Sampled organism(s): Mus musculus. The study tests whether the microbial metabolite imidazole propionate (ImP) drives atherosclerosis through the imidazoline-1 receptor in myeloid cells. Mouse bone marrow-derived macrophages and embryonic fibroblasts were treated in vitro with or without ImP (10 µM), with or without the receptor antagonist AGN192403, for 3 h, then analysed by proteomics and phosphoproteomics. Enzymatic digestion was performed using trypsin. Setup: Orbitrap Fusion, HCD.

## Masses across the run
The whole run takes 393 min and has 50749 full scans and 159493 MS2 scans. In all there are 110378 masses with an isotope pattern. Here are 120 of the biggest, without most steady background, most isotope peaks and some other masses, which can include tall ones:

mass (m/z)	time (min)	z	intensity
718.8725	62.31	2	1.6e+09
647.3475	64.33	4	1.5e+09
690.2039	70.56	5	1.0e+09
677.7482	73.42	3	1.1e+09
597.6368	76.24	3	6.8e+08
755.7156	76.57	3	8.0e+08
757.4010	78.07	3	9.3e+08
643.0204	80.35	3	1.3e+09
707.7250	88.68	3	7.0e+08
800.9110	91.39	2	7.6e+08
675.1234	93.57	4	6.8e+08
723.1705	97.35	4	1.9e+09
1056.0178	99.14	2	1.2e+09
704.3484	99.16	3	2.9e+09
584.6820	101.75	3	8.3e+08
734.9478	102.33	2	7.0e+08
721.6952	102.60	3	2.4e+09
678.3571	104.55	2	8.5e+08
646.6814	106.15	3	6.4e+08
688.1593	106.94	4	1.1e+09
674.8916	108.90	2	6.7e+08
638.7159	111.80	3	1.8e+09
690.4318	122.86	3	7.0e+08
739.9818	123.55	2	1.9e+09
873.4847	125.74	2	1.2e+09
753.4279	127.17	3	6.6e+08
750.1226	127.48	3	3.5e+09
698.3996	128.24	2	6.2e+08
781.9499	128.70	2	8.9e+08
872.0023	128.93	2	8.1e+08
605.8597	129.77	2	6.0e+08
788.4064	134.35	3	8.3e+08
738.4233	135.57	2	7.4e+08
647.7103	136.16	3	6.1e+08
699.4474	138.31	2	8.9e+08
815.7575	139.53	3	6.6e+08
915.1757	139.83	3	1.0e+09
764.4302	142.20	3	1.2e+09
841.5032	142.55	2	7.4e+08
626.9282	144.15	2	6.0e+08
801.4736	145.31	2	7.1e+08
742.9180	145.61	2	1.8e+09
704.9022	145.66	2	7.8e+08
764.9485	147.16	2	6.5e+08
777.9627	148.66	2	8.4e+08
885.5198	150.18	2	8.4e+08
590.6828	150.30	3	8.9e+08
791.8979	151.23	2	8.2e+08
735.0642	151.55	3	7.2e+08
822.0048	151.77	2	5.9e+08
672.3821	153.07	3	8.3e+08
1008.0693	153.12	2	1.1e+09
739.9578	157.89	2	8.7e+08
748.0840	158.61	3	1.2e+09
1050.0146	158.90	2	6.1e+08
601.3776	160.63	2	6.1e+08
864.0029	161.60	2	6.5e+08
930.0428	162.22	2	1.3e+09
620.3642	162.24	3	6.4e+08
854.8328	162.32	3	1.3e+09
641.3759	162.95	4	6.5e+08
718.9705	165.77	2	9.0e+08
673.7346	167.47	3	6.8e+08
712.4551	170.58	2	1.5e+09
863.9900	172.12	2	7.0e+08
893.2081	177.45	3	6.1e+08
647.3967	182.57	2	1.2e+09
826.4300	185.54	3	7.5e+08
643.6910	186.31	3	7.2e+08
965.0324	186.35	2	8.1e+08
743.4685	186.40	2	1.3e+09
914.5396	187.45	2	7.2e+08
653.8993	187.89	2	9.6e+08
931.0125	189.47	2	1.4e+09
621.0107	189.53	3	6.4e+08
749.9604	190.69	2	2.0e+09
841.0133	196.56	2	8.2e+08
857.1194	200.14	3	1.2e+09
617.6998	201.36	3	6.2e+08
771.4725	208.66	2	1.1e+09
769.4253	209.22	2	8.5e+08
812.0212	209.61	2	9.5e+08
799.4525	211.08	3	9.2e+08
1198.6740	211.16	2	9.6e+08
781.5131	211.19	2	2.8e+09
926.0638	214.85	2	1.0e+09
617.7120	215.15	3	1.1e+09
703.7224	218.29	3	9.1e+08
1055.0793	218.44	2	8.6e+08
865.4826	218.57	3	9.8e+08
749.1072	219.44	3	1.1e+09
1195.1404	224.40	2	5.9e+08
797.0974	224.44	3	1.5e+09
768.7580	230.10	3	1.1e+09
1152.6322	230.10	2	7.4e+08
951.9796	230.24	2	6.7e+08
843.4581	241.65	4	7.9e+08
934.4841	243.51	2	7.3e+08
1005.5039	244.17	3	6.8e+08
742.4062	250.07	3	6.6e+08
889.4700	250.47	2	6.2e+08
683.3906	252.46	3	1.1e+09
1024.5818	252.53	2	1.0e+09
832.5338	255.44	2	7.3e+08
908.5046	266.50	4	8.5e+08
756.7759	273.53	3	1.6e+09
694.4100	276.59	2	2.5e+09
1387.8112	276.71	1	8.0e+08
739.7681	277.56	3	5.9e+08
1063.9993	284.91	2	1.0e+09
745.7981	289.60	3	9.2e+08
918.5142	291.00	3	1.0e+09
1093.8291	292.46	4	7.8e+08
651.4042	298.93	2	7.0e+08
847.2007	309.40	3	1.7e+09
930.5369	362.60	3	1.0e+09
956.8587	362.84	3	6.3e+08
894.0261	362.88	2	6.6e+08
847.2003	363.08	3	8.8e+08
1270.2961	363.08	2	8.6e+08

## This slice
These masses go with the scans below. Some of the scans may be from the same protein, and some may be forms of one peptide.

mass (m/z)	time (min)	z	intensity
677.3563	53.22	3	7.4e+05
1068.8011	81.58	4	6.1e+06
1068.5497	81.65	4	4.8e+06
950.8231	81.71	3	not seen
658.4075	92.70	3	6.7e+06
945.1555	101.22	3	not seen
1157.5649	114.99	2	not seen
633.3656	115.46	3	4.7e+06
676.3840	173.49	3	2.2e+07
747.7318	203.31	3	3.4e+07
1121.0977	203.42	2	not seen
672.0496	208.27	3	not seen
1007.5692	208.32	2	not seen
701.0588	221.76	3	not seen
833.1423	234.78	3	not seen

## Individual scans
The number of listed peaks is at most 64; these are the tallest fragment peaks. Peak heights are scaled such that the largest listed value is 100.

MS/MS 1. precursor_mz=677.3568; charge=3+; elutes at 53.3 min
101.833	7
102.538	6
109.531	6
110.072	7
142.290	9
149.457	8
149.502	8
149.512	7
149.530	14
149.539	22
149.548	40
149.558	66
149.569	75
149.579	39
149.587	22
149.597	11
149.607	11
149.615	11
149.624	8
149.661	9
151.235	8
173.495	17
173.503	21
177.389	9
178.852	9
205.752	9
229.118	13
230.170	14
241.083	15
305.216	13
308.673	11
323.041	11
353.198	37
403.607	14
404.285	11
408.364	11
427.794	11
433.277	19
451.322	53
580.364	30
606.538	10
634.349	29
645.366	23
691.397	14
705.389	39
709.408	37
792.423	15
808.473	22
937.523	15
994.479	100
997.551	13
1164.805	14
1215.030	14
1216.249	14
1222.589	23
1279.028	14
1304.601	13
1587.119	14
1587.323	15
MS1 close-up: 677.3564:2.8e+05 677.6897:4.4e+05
First choice: [TMTpro]-QSNASSDVEVEEK[TMTpro] (high, 99%)
Source protein: PC4 and SFRS1-interacting protein (Psip1, Q99JF8)
Labelled peaks:
tag ion	305.216
b(1)	433.277
y(1)	451.322
y(2)	580.364
b(3)	634.349
y(3)-H2O	691.397
b(4)	705.389
y(3)	709.408
b(5)	792.423
y(4)	808.473
y(5)	937.523
b(7)	994.479
b(9)	1222.589

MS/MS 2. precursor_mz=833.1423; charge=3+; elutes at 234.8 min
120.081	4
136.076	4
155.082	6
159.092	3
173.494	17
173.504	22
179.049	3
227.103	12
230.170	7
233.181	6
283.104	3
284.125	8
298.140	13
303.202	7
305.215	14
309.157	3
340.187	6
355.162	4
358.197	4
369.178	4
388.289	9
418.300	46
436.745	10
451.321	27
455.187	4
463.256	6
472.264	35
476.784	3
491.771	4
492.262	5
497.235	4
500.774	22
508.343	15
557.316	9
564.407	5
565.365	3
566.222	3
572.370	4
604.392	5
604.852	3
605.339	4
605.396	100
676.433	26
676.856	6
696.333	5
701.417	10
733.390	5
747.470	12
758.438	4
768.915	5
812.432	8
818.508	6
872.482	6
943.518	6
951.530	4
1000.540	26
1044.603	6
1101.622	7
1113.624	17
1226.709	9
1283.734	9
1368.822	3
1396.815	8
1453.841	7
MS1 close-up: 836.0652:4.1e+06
First choice: [TMTpro]-LPGEGNAGLLGLGPEAAAPGK[TMTpro] (fairly high, 90%)
Source protein: Bromodomain-containing protein 2 (Brd2, Q7JJ13)
Labelled peaks:
PG internal	155.082
PE internal	227.103
PGE internal	284.125
PEA internal	298.140
y(3)(2+)	303.202
tag ion	305.215
GPEA internal	355.162
PEAA internal	369.178
b(1)	418.300
y(1)	451.321
PGEGN internal	455.187
y(2)	508.343
b(3)	572.370
y(3)	605.396
y(4)	676.433
b(4)	701.417
y(5)	747.470
b(5)	758.438
y(6)	818.508
b(6)	872.482
b(7)	943.518
b(8)	1000.540
y(8)	1044.603
y(9)	1101.622
b(9)	1113.624
b(10)	1226.709
b(11)	1283.734
a(12)	1368.822
b(12)	1396.815
b(13)	1453.841

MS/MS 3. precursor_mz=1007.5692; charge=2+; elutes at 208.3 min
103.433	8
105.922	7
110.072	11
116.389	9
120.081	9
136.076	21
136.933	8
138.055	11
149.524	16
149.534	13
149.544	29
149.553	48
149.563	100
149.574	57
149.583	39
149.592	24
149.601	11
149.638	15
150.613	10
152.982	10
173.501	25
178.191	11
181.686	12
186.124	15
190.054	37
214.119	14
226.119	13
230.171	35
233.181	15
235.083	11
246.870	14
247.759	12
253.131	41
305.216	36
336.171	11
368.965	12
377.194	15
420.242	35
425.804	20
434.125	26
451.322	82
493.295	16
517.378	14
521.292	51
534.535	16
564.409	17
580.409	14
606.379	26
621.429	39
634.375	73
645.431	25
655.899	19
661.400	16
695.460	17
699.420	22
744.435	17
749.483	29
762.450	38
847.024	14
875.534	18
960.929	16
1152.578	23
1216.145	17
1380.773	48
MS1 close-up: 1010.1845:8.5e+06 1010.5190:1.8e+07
First choice: [TMTpro]-DTLPYEELQGLK[TMTpro] (high, 99%)
Source protein: Serine/threonine-protein kinase Nek9 (Nek9, Q8K1R7)
Labelled peaks:
immonium Y	136.076
tag ion	305.216
b(1)	420.242
y(1)	451.322
a(2)	493.295
b(2)	521.292
y(2)	564.409
a(3)	606.379
y(3)	621.429
b(3)	634.375
y(4)	749.483
b(7)	1152.578
y(9)	1380.773

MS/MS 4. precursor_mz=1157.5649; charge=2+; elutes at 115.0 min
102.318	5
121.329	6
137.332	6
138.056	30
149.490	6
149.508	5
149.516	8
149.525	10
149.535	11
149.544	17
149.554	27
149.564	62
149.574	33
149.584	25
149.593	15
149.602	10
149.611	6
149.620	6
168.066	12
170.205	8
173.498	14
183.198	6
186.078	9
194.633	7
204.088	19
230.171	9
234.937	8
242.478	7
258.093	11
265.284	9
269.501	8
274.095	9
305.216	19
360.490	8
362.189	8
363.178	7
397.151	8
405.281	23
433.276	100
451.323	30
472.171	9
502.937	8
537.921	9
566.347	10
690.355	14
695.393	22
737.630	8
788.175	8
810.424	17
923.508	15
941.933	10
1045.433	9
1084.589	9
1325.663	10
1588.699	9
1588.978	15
First choice: [TMTpro]-QPC[Carbamidomethyl]PSDGDMVIDEDK[TMTpro] (high, 99%)
Source protein: PC4 and SFRS1-interacting protein (Psip1, Q99JF8)
Labelled peaks:
tag ion	305.216
a(1)	405.281
b(1)	433.276
y(1)	451.323
PSDGD internal	472.171
y(2)	566.347
b(3)	690.355
y(3)	695.393
y(4)	810.424
y(5)	923.508
y(9)	1325.663

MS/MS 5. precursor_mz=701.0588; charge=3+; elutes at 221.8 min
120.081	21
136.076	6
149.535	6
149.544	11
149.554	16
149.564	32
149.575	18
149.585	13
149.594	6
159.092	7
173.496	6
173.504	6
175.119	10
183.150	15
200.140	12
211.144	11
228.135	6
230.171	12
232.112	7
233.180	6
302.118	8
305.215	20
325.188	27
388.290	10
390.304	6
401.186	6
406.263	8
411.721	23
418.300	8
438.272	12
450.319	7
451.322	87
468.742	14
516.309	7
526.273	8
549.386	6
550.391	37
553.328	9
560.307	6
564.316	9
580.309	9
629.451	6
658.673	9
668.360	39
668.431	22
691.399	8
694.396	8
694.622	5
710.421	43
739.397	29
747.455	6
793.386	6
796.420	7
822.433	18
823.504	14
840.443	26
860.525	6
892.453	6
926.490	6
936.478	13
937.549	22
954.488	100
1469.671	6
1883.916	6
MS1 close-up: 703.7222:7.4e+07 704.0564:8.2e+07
First choice: [TMTpro]-TFDATNPLNLC[Carbamidomethyl]VK[TMTpro] (high, 99%)
Source protein: Serine/threonine-protein kinase Nek9 (Nek9, Q8K1R7)
Labelled peaks:
immonium F	120.081
PL-CO internal	183.150
LN-CO internal	200.140
PL internal	211.144
LN internal	228.135
tag ion	305.215
NPL internal	325.188
b(1)	406.263
PLNL internal	438.272
y(1)	451.322
y(2)	550.391
b(2)	553.328
b(3)	668.360
y(3)	710.421
b(4)	739.397
b(5)-H2O	822.433
y(4)	823.504
b(5)	840.443
a(6)	926.490
b(6)-H2O	936.478
y(5)	937.549
b(6)	954.488

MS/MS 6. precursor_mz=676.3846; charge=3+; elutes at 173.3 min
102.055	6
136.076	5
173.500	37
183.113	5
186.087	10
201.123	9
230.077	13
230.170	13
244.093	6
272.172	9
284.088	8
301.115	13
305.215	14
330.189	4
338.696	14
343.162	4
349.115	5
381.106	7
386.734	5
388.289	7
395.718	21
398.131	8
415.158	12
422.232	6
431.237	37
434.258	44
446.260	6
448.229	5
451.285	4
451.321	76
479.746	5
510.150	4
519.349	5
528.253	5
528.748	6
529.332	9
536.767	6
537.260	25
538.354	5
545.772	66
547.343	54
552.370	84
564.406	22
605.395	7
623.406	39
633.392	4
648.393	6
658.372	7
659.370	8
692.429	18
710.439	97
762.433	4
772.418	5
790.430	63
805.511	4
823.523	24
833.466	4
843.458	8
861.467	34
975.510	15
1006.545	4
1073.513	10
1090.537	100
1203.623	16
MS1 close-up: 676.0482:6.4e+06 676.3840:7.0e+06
First choice: unknown
Part of the spectrum fits: [TMTpro]-ELENANDLLSATK[TMTpro] (3+, m/z 676.05): y(1) 451.321, b(2) 547.343, y(2) 552.370, y(3) 623.406, y(4) 710.439, b(4) 790.430, y(5) 823.523, b(5) 861.467, b(6) 975.510, b(7) 1090.537, b(8) 1203.623

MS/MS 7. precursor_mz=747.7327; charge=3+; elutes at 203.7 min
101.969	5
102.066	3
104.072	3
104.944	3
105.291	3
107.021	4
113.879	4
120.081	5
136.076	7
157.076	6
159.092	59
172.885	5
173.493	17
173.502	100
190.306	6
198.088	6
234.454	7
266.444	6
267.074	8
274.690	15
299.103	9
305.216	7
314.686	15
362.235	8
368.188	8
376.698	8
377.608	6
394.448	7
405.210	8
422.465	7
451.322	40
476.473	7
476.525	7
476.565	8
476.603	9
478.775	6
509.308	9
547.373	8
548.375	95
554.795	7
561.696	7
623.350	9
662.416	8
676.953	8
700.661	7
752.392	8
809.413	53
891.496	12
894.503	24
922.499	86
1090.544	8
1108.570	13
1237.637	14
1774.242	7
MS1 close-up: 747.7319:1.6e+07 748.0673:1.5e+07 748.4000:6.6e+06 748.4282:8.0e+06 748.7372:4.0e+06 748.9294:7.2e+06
First choice: [TMTpro]-GFNEGLWEIDNNPK[TMTpro] (high, 99%)
Source protein: PC4 and SFRS1-interacting protein (Psip1, Q99JF8)
Labelled peaks:
immonium F	120.081
immonium W	159.092
y(2)(2+)	274.690
tag ion	305.216
b(1)	362.235
y(1)	451.322
b(2)	509.308
y(2)	548.375
b(3)	623.350
y(3)	662.416
b(4)	752.392
b(5)	809.413
y(5)	891.496
a(6)	894.503
b(6)	922.499
b(7)	1108.570
b(8)	1237.637

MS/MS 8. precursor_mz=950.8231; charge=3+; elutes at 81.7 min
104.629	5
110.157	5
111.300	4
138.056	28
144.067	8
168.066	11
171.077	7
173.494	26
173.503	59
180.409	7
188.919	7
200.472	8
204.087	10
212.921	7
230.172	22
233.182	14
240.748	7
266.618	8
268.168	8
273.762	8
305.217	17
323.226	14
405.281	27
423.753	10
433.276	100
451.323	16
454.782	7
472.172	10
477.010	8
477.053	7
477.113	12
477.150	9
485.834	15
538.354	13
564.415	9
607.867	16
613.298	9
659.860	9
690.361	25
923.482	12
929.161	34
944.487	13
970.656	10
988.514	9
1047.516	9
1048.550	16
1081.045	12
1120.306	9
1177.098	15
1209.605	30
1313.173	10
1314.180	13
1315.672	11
First choice: [TMTpro]-QPC[Carbamidomethyl]PSDGDM[Oxidation]VIDEDK[TMTpro]SK[TMTpro] picked at isotope +1 (fairly high, 85%)
Source protein: PC4 and SFRS1-interacting protein (Psip1, Q99JF8)
Labelled peaks:
tag ion	305.217
a(1)	405.281
b(1)	433.276
y(1)	451.323
PSDGD internal	472.172
y(3)(2+)	485.834
y(2)	538.354
y(5)(2+)	607.867
b(3)	690.361
parent-CH4SO(3+)	929.161
parent-H2O(3+)	944.487
y(3)	970.656
y(12)(2+)	988.514

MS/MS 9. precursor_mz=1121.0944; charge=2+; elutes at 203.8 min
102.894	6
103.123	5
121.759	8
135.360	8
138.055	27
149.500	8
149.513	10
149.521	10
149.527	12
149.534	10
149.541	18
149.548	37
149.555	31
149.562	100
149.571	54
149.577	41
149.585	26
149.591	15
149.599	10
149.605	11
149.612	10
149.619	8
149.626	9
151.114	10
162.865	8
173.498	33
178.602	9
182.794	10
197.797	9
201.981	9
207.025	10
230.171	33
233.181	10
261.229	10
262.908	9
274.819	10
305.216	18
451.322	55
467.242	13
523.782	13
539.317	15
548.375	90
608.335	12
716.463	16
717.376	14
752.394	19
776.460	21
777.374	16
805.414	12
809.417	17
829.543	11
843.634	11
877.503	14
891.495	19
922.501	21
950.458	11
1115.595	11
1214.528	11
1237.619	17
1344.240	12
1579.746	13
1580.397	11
The same neutral mass as scan 7, at another charge and at about the same time. Recurring here: that scan's b(4), b(5), b(6), b(8), y(1), y(2) and y(5).
First choice: [TMTpro]-GFNEGLWEIDNNPK[TMTpro] (high, 99%)
Source protein: PC4 and SFRS1-interacting protein (Psip1, Q99JF8)
Labelled peaks:
tag ion	305.216
y(1)	451.322
y(2)	548.375
b(4)	752.394
y(4)	776.460
b(5)	809.417
y(5)	891.495
b(6)	922.501
y(7)-H2O	1115.595
b(8)	1237.619

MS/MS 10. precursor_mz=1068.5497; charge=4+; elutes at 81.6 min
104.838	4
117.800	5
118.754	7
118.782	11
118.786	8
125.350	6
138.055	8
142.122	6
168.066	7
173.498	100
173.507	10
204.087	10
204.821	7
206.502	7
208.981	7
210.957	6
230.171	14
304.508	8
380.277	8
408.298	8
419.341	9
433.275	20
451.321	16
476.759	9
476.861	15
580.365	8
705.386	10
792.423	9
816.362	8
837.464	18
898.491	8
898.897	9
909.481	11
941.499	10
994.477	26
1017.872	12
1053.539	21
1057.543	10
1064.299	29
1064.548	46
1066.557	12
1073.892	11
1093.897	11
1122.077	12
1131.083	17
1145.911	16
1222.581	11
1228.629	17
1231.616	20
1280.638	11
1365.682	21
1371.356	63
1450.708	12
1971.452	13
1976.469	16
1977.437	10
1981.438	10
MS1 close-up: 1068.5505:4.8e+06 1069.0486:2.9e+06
Compared with scan 1, this peptide measures about 2241.12 Da heavier. Shared peaks include scan 1's b(1), b(4), b(5), b(7), b(9), y(1) and y(2).
First choice: [TMTpro]-QSNASSDVEVEEK[TMTpro]ETNVSK[TMTpro]EDTDQEEK[TMTpro] (fairly high, 90%)
Source protein: PC4 and SFRS1-interacting protein (Psip1, Q99JF8)
Labelled peaks:
b(1)	433.275
y(1)	451.321
y(2)	580.365
b(4)	705.386
b(5)	792.423
y(4)	837.464
b(7)	994.477
y(6)	1053.539
y(13)-NH3(2+)	1057.543
parent-NH3(4+)	1064.299
parent-NH3(4+)+i	1064.548
y(14)-NH3(2+)	1122.077
b(9)	1222.581
b(11)	1450.708

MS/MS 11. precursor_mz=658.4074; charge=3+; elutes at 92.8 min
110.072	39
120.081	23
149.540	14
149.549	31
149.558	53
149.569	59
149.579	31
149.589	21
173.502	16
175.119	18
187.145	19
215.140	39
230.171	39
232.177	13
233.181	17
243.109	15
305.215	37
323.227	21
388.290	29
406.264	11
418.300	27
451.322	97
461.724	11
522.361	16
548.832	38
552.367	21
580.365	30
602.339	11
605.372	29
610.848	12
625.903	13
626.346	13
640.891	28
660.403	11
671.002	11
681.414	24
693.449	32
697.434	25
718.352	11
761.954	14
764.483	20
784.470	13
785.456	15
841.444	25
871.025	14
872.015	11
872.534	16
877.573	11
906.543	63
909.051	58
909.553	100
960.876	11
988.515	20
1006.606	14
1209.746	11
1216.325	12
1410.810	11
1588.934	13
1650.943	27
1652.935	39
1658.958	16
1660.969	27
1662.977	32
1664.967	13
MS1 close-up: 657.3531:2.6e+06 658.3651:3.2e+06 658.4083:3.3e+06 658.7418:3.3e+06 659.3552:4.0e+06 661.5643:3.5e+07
First choice: [TMTpro]-TK[TMTpro]EELALEK[TMTpro] (high, 99%)
Source protein: Bromodomain-containing protein 2 (Brd2, Q7JJ13)
Labelled peaks:
tag ion	305.215
b(1)	406.264
y(1)	451.322
b(4)(2+)	548.832
y(2)	580.365
b(5)(2+)	605.372
b(6)(2+)	640.891
y(3)	693.449
b(7)(2+)	697.434
b(8)(2+)	761.954
y(4)	764.483
y(5)	877.573
y(6)	1006.606
b(5)	1209.746

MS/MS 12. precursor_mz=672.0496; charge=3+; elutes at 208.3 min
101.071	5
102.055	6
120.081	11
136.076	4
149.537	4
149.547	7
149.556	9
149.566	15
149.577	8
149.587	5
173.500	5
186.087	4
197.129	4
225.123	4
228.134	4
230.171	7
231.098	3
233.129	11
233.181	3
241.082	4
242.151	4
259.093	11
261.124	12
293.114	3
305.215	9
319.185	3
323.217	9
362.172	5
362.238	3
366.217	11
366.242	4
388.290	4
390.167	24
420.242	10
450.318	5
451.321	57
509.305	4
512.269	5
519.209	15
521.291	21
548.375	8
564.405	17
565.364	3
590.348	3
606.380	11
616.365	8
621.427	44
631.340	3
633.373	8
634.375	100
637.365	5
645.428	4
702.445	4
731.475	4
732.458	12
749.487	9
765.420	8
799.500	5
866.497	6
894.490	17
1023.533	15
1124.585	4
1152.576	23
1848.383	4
The same neutral mass as scan 3, in a different charge state and at about the same time. The peaks in common include that scan's b(1), b(2), b(3), b(7), y(1), y(2), y(3) and y(4).
First choice: [TMTpro]-DTLPYEELQGLK[TMTpro] (high, 99%)
Source protein: Serine/threonine-protein kinase Nek9 (Nek9, Q8K1R7)
Labelled peaks:
immonium Q	101.071
immonium E	102.055
immonium Y	136.076
QG internal	186.087
EE-CO internal	231.098
PY-CO internal	233.129
EE-H2O internal	241.082
LQ internal	242.151
EE internal	259.093
PY internal	261.124
YE internal	293.114
tag ion	305.215
PYE internal	390.167
b(1)	420.242
y(1)	451.321
PYEE internal	519.209
b(2)	521.291
y(2)	564.405
a(3)	606.380
b(3)-H2O	616.365
y(3)	621.427
b(3)	634.375
y(4)-H2O	731.475
y(4)-NH3	732.458
y(4)	749.487
a(5)	866.497
b(5)	894.490
b(6)	1023.533
a(7)	1124.585
b(7)	1152.576

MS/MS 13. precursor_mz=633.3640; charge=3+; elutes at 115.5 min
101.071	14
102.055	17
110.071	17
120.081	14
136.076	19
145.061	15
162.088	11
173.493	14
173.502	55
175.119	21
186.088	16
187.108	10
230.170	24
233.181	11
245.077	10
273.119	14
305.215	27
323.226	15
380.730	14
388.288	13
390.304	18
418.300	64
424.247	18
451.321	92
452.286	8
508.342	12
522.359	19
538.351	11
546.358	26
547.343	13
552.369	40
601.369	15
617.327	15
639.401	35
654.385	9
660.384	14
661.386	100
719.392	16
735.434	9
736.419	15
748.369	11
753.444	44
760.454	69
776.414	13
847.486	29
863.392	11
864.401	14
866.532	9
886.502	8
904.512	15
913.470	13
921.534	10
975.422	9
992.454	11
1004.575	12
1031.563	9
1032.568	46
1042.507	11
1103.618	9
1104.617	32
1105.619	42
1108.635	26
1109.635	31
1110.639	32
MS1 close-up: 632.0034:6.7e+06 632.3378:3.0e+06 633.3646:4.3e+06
First choice: [TMTpro]-LQDVSGQLNSTK[TMTpro] (high, 99%)
Source protein: Bromodomain-containing protein 2 (Brd2, Q7JJ13)
Labelled peaks:
immonium Q	101.071
SG internal	145.061
GQ internal	186.088
VS internal	187.108
SGQ internal	273.119
tag ion	305.215
a(1)	390.304
b(1)	418.300
y(1)	451.321
b(2)	546.358
y(2)	552.369
y(3)	639.401
b(3)	661.386
y(4)-H2O	735.434
y(4)-NH3	736.419
y(4)	753.444
b(4)	760.454
b(5)	847.486
y(5)	866.532
b(6)-H2O	886.502
b(6)	904.512
a(7)	1004.575
b(7)	1032.568

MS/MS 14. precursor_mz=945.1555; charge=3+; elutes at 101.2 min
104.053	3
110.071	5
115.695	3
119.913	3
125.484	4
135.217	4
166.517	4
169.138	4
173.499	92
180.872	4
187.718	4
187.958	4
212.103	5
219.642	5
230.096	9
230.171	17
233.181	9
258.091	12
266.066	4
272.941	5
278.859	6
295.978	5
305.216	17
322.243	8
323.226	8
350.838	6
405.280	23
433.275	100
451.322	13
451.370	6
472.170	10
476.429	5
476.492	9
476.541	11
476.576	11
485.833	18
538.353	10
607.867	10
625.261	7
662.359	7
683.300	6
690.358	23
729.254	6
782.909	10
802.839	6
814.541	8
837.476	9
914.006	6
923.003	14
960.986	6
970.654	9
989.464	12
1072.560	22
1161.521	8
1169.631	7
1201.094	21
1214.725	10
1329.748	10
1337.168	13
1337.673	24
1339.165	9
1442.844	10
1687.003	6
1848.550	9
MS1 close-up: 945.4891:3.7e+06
Relative to scan 4, this peptide measures about 519.33 Da heavier. The peaks in common include that scan's b(1), b(3) and y(1). Moved by the same mass: that scan's y(3) to 1214.725 (y(5) here), y(4) to 1329.748 (y(6) here), y(5) to 1442.844 (y(7) here).
First choice: [TMTpro]-QPC[Carbamidomethyl]PSDGDMVIDEDK[TMTpro]SK[TMTpro] (high, 99%)
Source protein: PC4 and SFRS1-interacting protein (Psip1, Q99JF8)
Labelled peaks:
immonium M	104.053
PC[Carbamidomethyl]-CO internal	230.096
PC[Carbamidomethyl] internal	258.091
tag ion	305.216
a(1)	405.280
b(1)	433.275
y(1)	451.322
PSDGD internal	472.170
y(3)(2+)	485.833
y(2)	538.353
y(5)(2+)	607.867
a(3)	662.359
b(3)	690.358
y(11)(2+)	923.003
y(3)	970.654
b(6)	989.464
y(14)(2+)	1072.560
b(8)	1161.521
y(16)(2+)	1201.094
y(5)	1214.725
y(6)	1329.748
y(7)	1442.844

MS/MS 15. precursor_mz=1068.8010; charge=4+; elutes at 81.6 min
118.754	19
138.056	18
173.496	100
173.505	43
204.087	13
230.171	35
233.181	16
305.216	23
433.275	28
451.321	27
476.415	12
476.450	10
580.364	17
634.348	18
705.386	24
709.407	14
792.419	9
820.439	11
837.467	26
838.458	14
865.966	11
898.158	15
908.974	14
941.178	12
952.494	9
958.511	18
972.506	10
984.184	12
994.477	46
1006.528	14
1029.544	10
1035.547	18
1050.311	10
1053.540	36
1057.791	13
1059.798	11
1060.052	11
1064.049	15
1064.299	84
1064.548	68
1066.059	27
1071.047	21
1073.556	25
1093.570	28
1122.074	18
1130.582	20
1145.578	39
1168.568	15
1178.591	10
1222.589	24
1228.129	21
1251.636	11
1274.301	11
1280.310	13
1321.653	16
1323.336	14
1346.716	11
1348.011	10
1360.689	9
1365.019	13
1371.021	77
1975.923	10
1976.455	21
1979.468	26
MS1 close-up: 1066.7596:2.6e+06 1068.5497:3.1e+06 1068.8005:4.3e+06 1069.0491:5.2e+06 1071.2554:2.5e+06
First choice: [TMTpro]-QSNASSDVEVEEK[TMTpro]ETNVSK[TMTpro]EDTDQEEK[TMTpro] picked at isotope +1 (high, 99%)
Source protein: PC4 and SFRS1-interacting protein (Psip1, Q99JF8)
Labelled peaks:
tag ion	305.216
b(1)	433.275
y(1)	451.321
y(2)	580.364
b(3)	634.348
b(4)	705.386
y(3)	709.407
b(5)	792.419
y(4)-NH3	820.439
y(4)	837.467
y(15)(3+)	898.158
y(10)(2+)	908.974
y(16)(3+)	941.178
y(5)	952.494
y(11)(2+)	958.511
y(17)(3+)	984.184
b(7)	994.477
b(13)(2+)	1006.528
y(6)	1053.540
parent-H2O(4+)	1064.049
parent-NH3(4+)	1064.299
parent-NH3(4+)+i	1064.548
y(13)(2+)	1066.059
b(14)(2+)	1071.047
b(21)(3+)	1073.556
y(14)-NH3(2+)	1122.074
y(14)(2+)	1130.582
b(23)(3+)	1145.578
y(7)	1168.568
b(16)(2+)	1178.591
b(9)	1222.589
b(17)(2+)	1228.129
b(26)(3+)	1274.301
y(26)(3+)	1280.310
b(10)	1321.653
y(15)(2+)	1346.716

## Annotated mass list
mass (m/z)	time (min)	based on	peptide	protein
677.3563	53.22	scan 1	[TMTpro]-QSNASSDVEVEEK[TMTpro]	Psip1
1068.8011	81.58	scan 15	[TMTpro]-QSNASSDVEVEEK[TMTpro]ETNVSK[TMTpro]EDTDQEEK[TMTpro] picked at isotope +1	Psip1
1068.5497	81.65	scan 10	[TMTpro]-QSNASSDVEVEEK[TMTpro]ETNVSK[TMTpro]EDTDQEEK[TMTpro]	Psip1
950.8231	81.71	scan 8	[TMTpro]-QPC[Carbamidomethyl]PSDGDM[Oxidation]VIDEDK[TMTpro]SK[TMTpro] picked at isotope +1	Psip1
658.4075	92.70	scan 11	[TMTpro]-TK[TMTpro]EELALEK[TMTpro]	Brd2
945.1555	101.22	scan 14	[TMTpro]-QPC[Carbamidomethyl]PSDGDMVIDEDK[TMTpro]SK[TMTpro]	Psip1
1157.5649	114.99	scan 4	[TMTpro]-QPC[Carbamidomethyl]PSDGDMVIDEDK[TMTpro]	Psip1
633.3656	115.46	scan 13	[TMTpro]-LQDVSGQLNSTK[TMTpro]	Brd2
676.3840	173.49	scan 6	unlabelled	-
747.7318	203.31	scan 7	[TMTpro]-GFNEGLWEIDNNPK[TMTpro]	Psip1
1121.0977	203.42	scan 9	[TMTpro]-GFNEGLWEIDNNPK[TMTpro]	Psip1
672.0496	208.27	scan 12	[TMTpro]-DTLPYEELQGLK[TMTpro]	Nek9
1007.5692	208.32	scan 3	[TMTpro]-DTLPYEELQGLK[TMTpro]	Nek9
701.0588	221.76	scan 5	[TMTpro]-TFDATNPLNLC[Carbamidomethyl]VK[TMTpro]	Nek9
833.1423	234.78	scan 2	[TMTpro]-LPGEGNAGLLGLGPEAAAPGK[TMTpro]	Brd2

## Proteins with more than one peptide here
- Scans 1, 4, 7, 8, 9, 10, 14 and 15: 5 peptides of PC4 and SFRS1-interacting protein (Psip1, Q99JF8). These scans cover residues 76-89, 101-127 and 201-217 of its 528 residues.
- Scans 2, 11 and 13: 3 peptides of Bromodomain-containing protein 2 (Brd2, Q7JJ13). These scans cover residues 10-30, 722-730 and 738-749 of its 798 residues.
- Scans 3, 5 and 12: 2 peptides of Serine/threonine-protein kinase Nek9 (Nek9, Q8K1R7). These scans cover residues 250-262 and 848-859 of its 984 residues.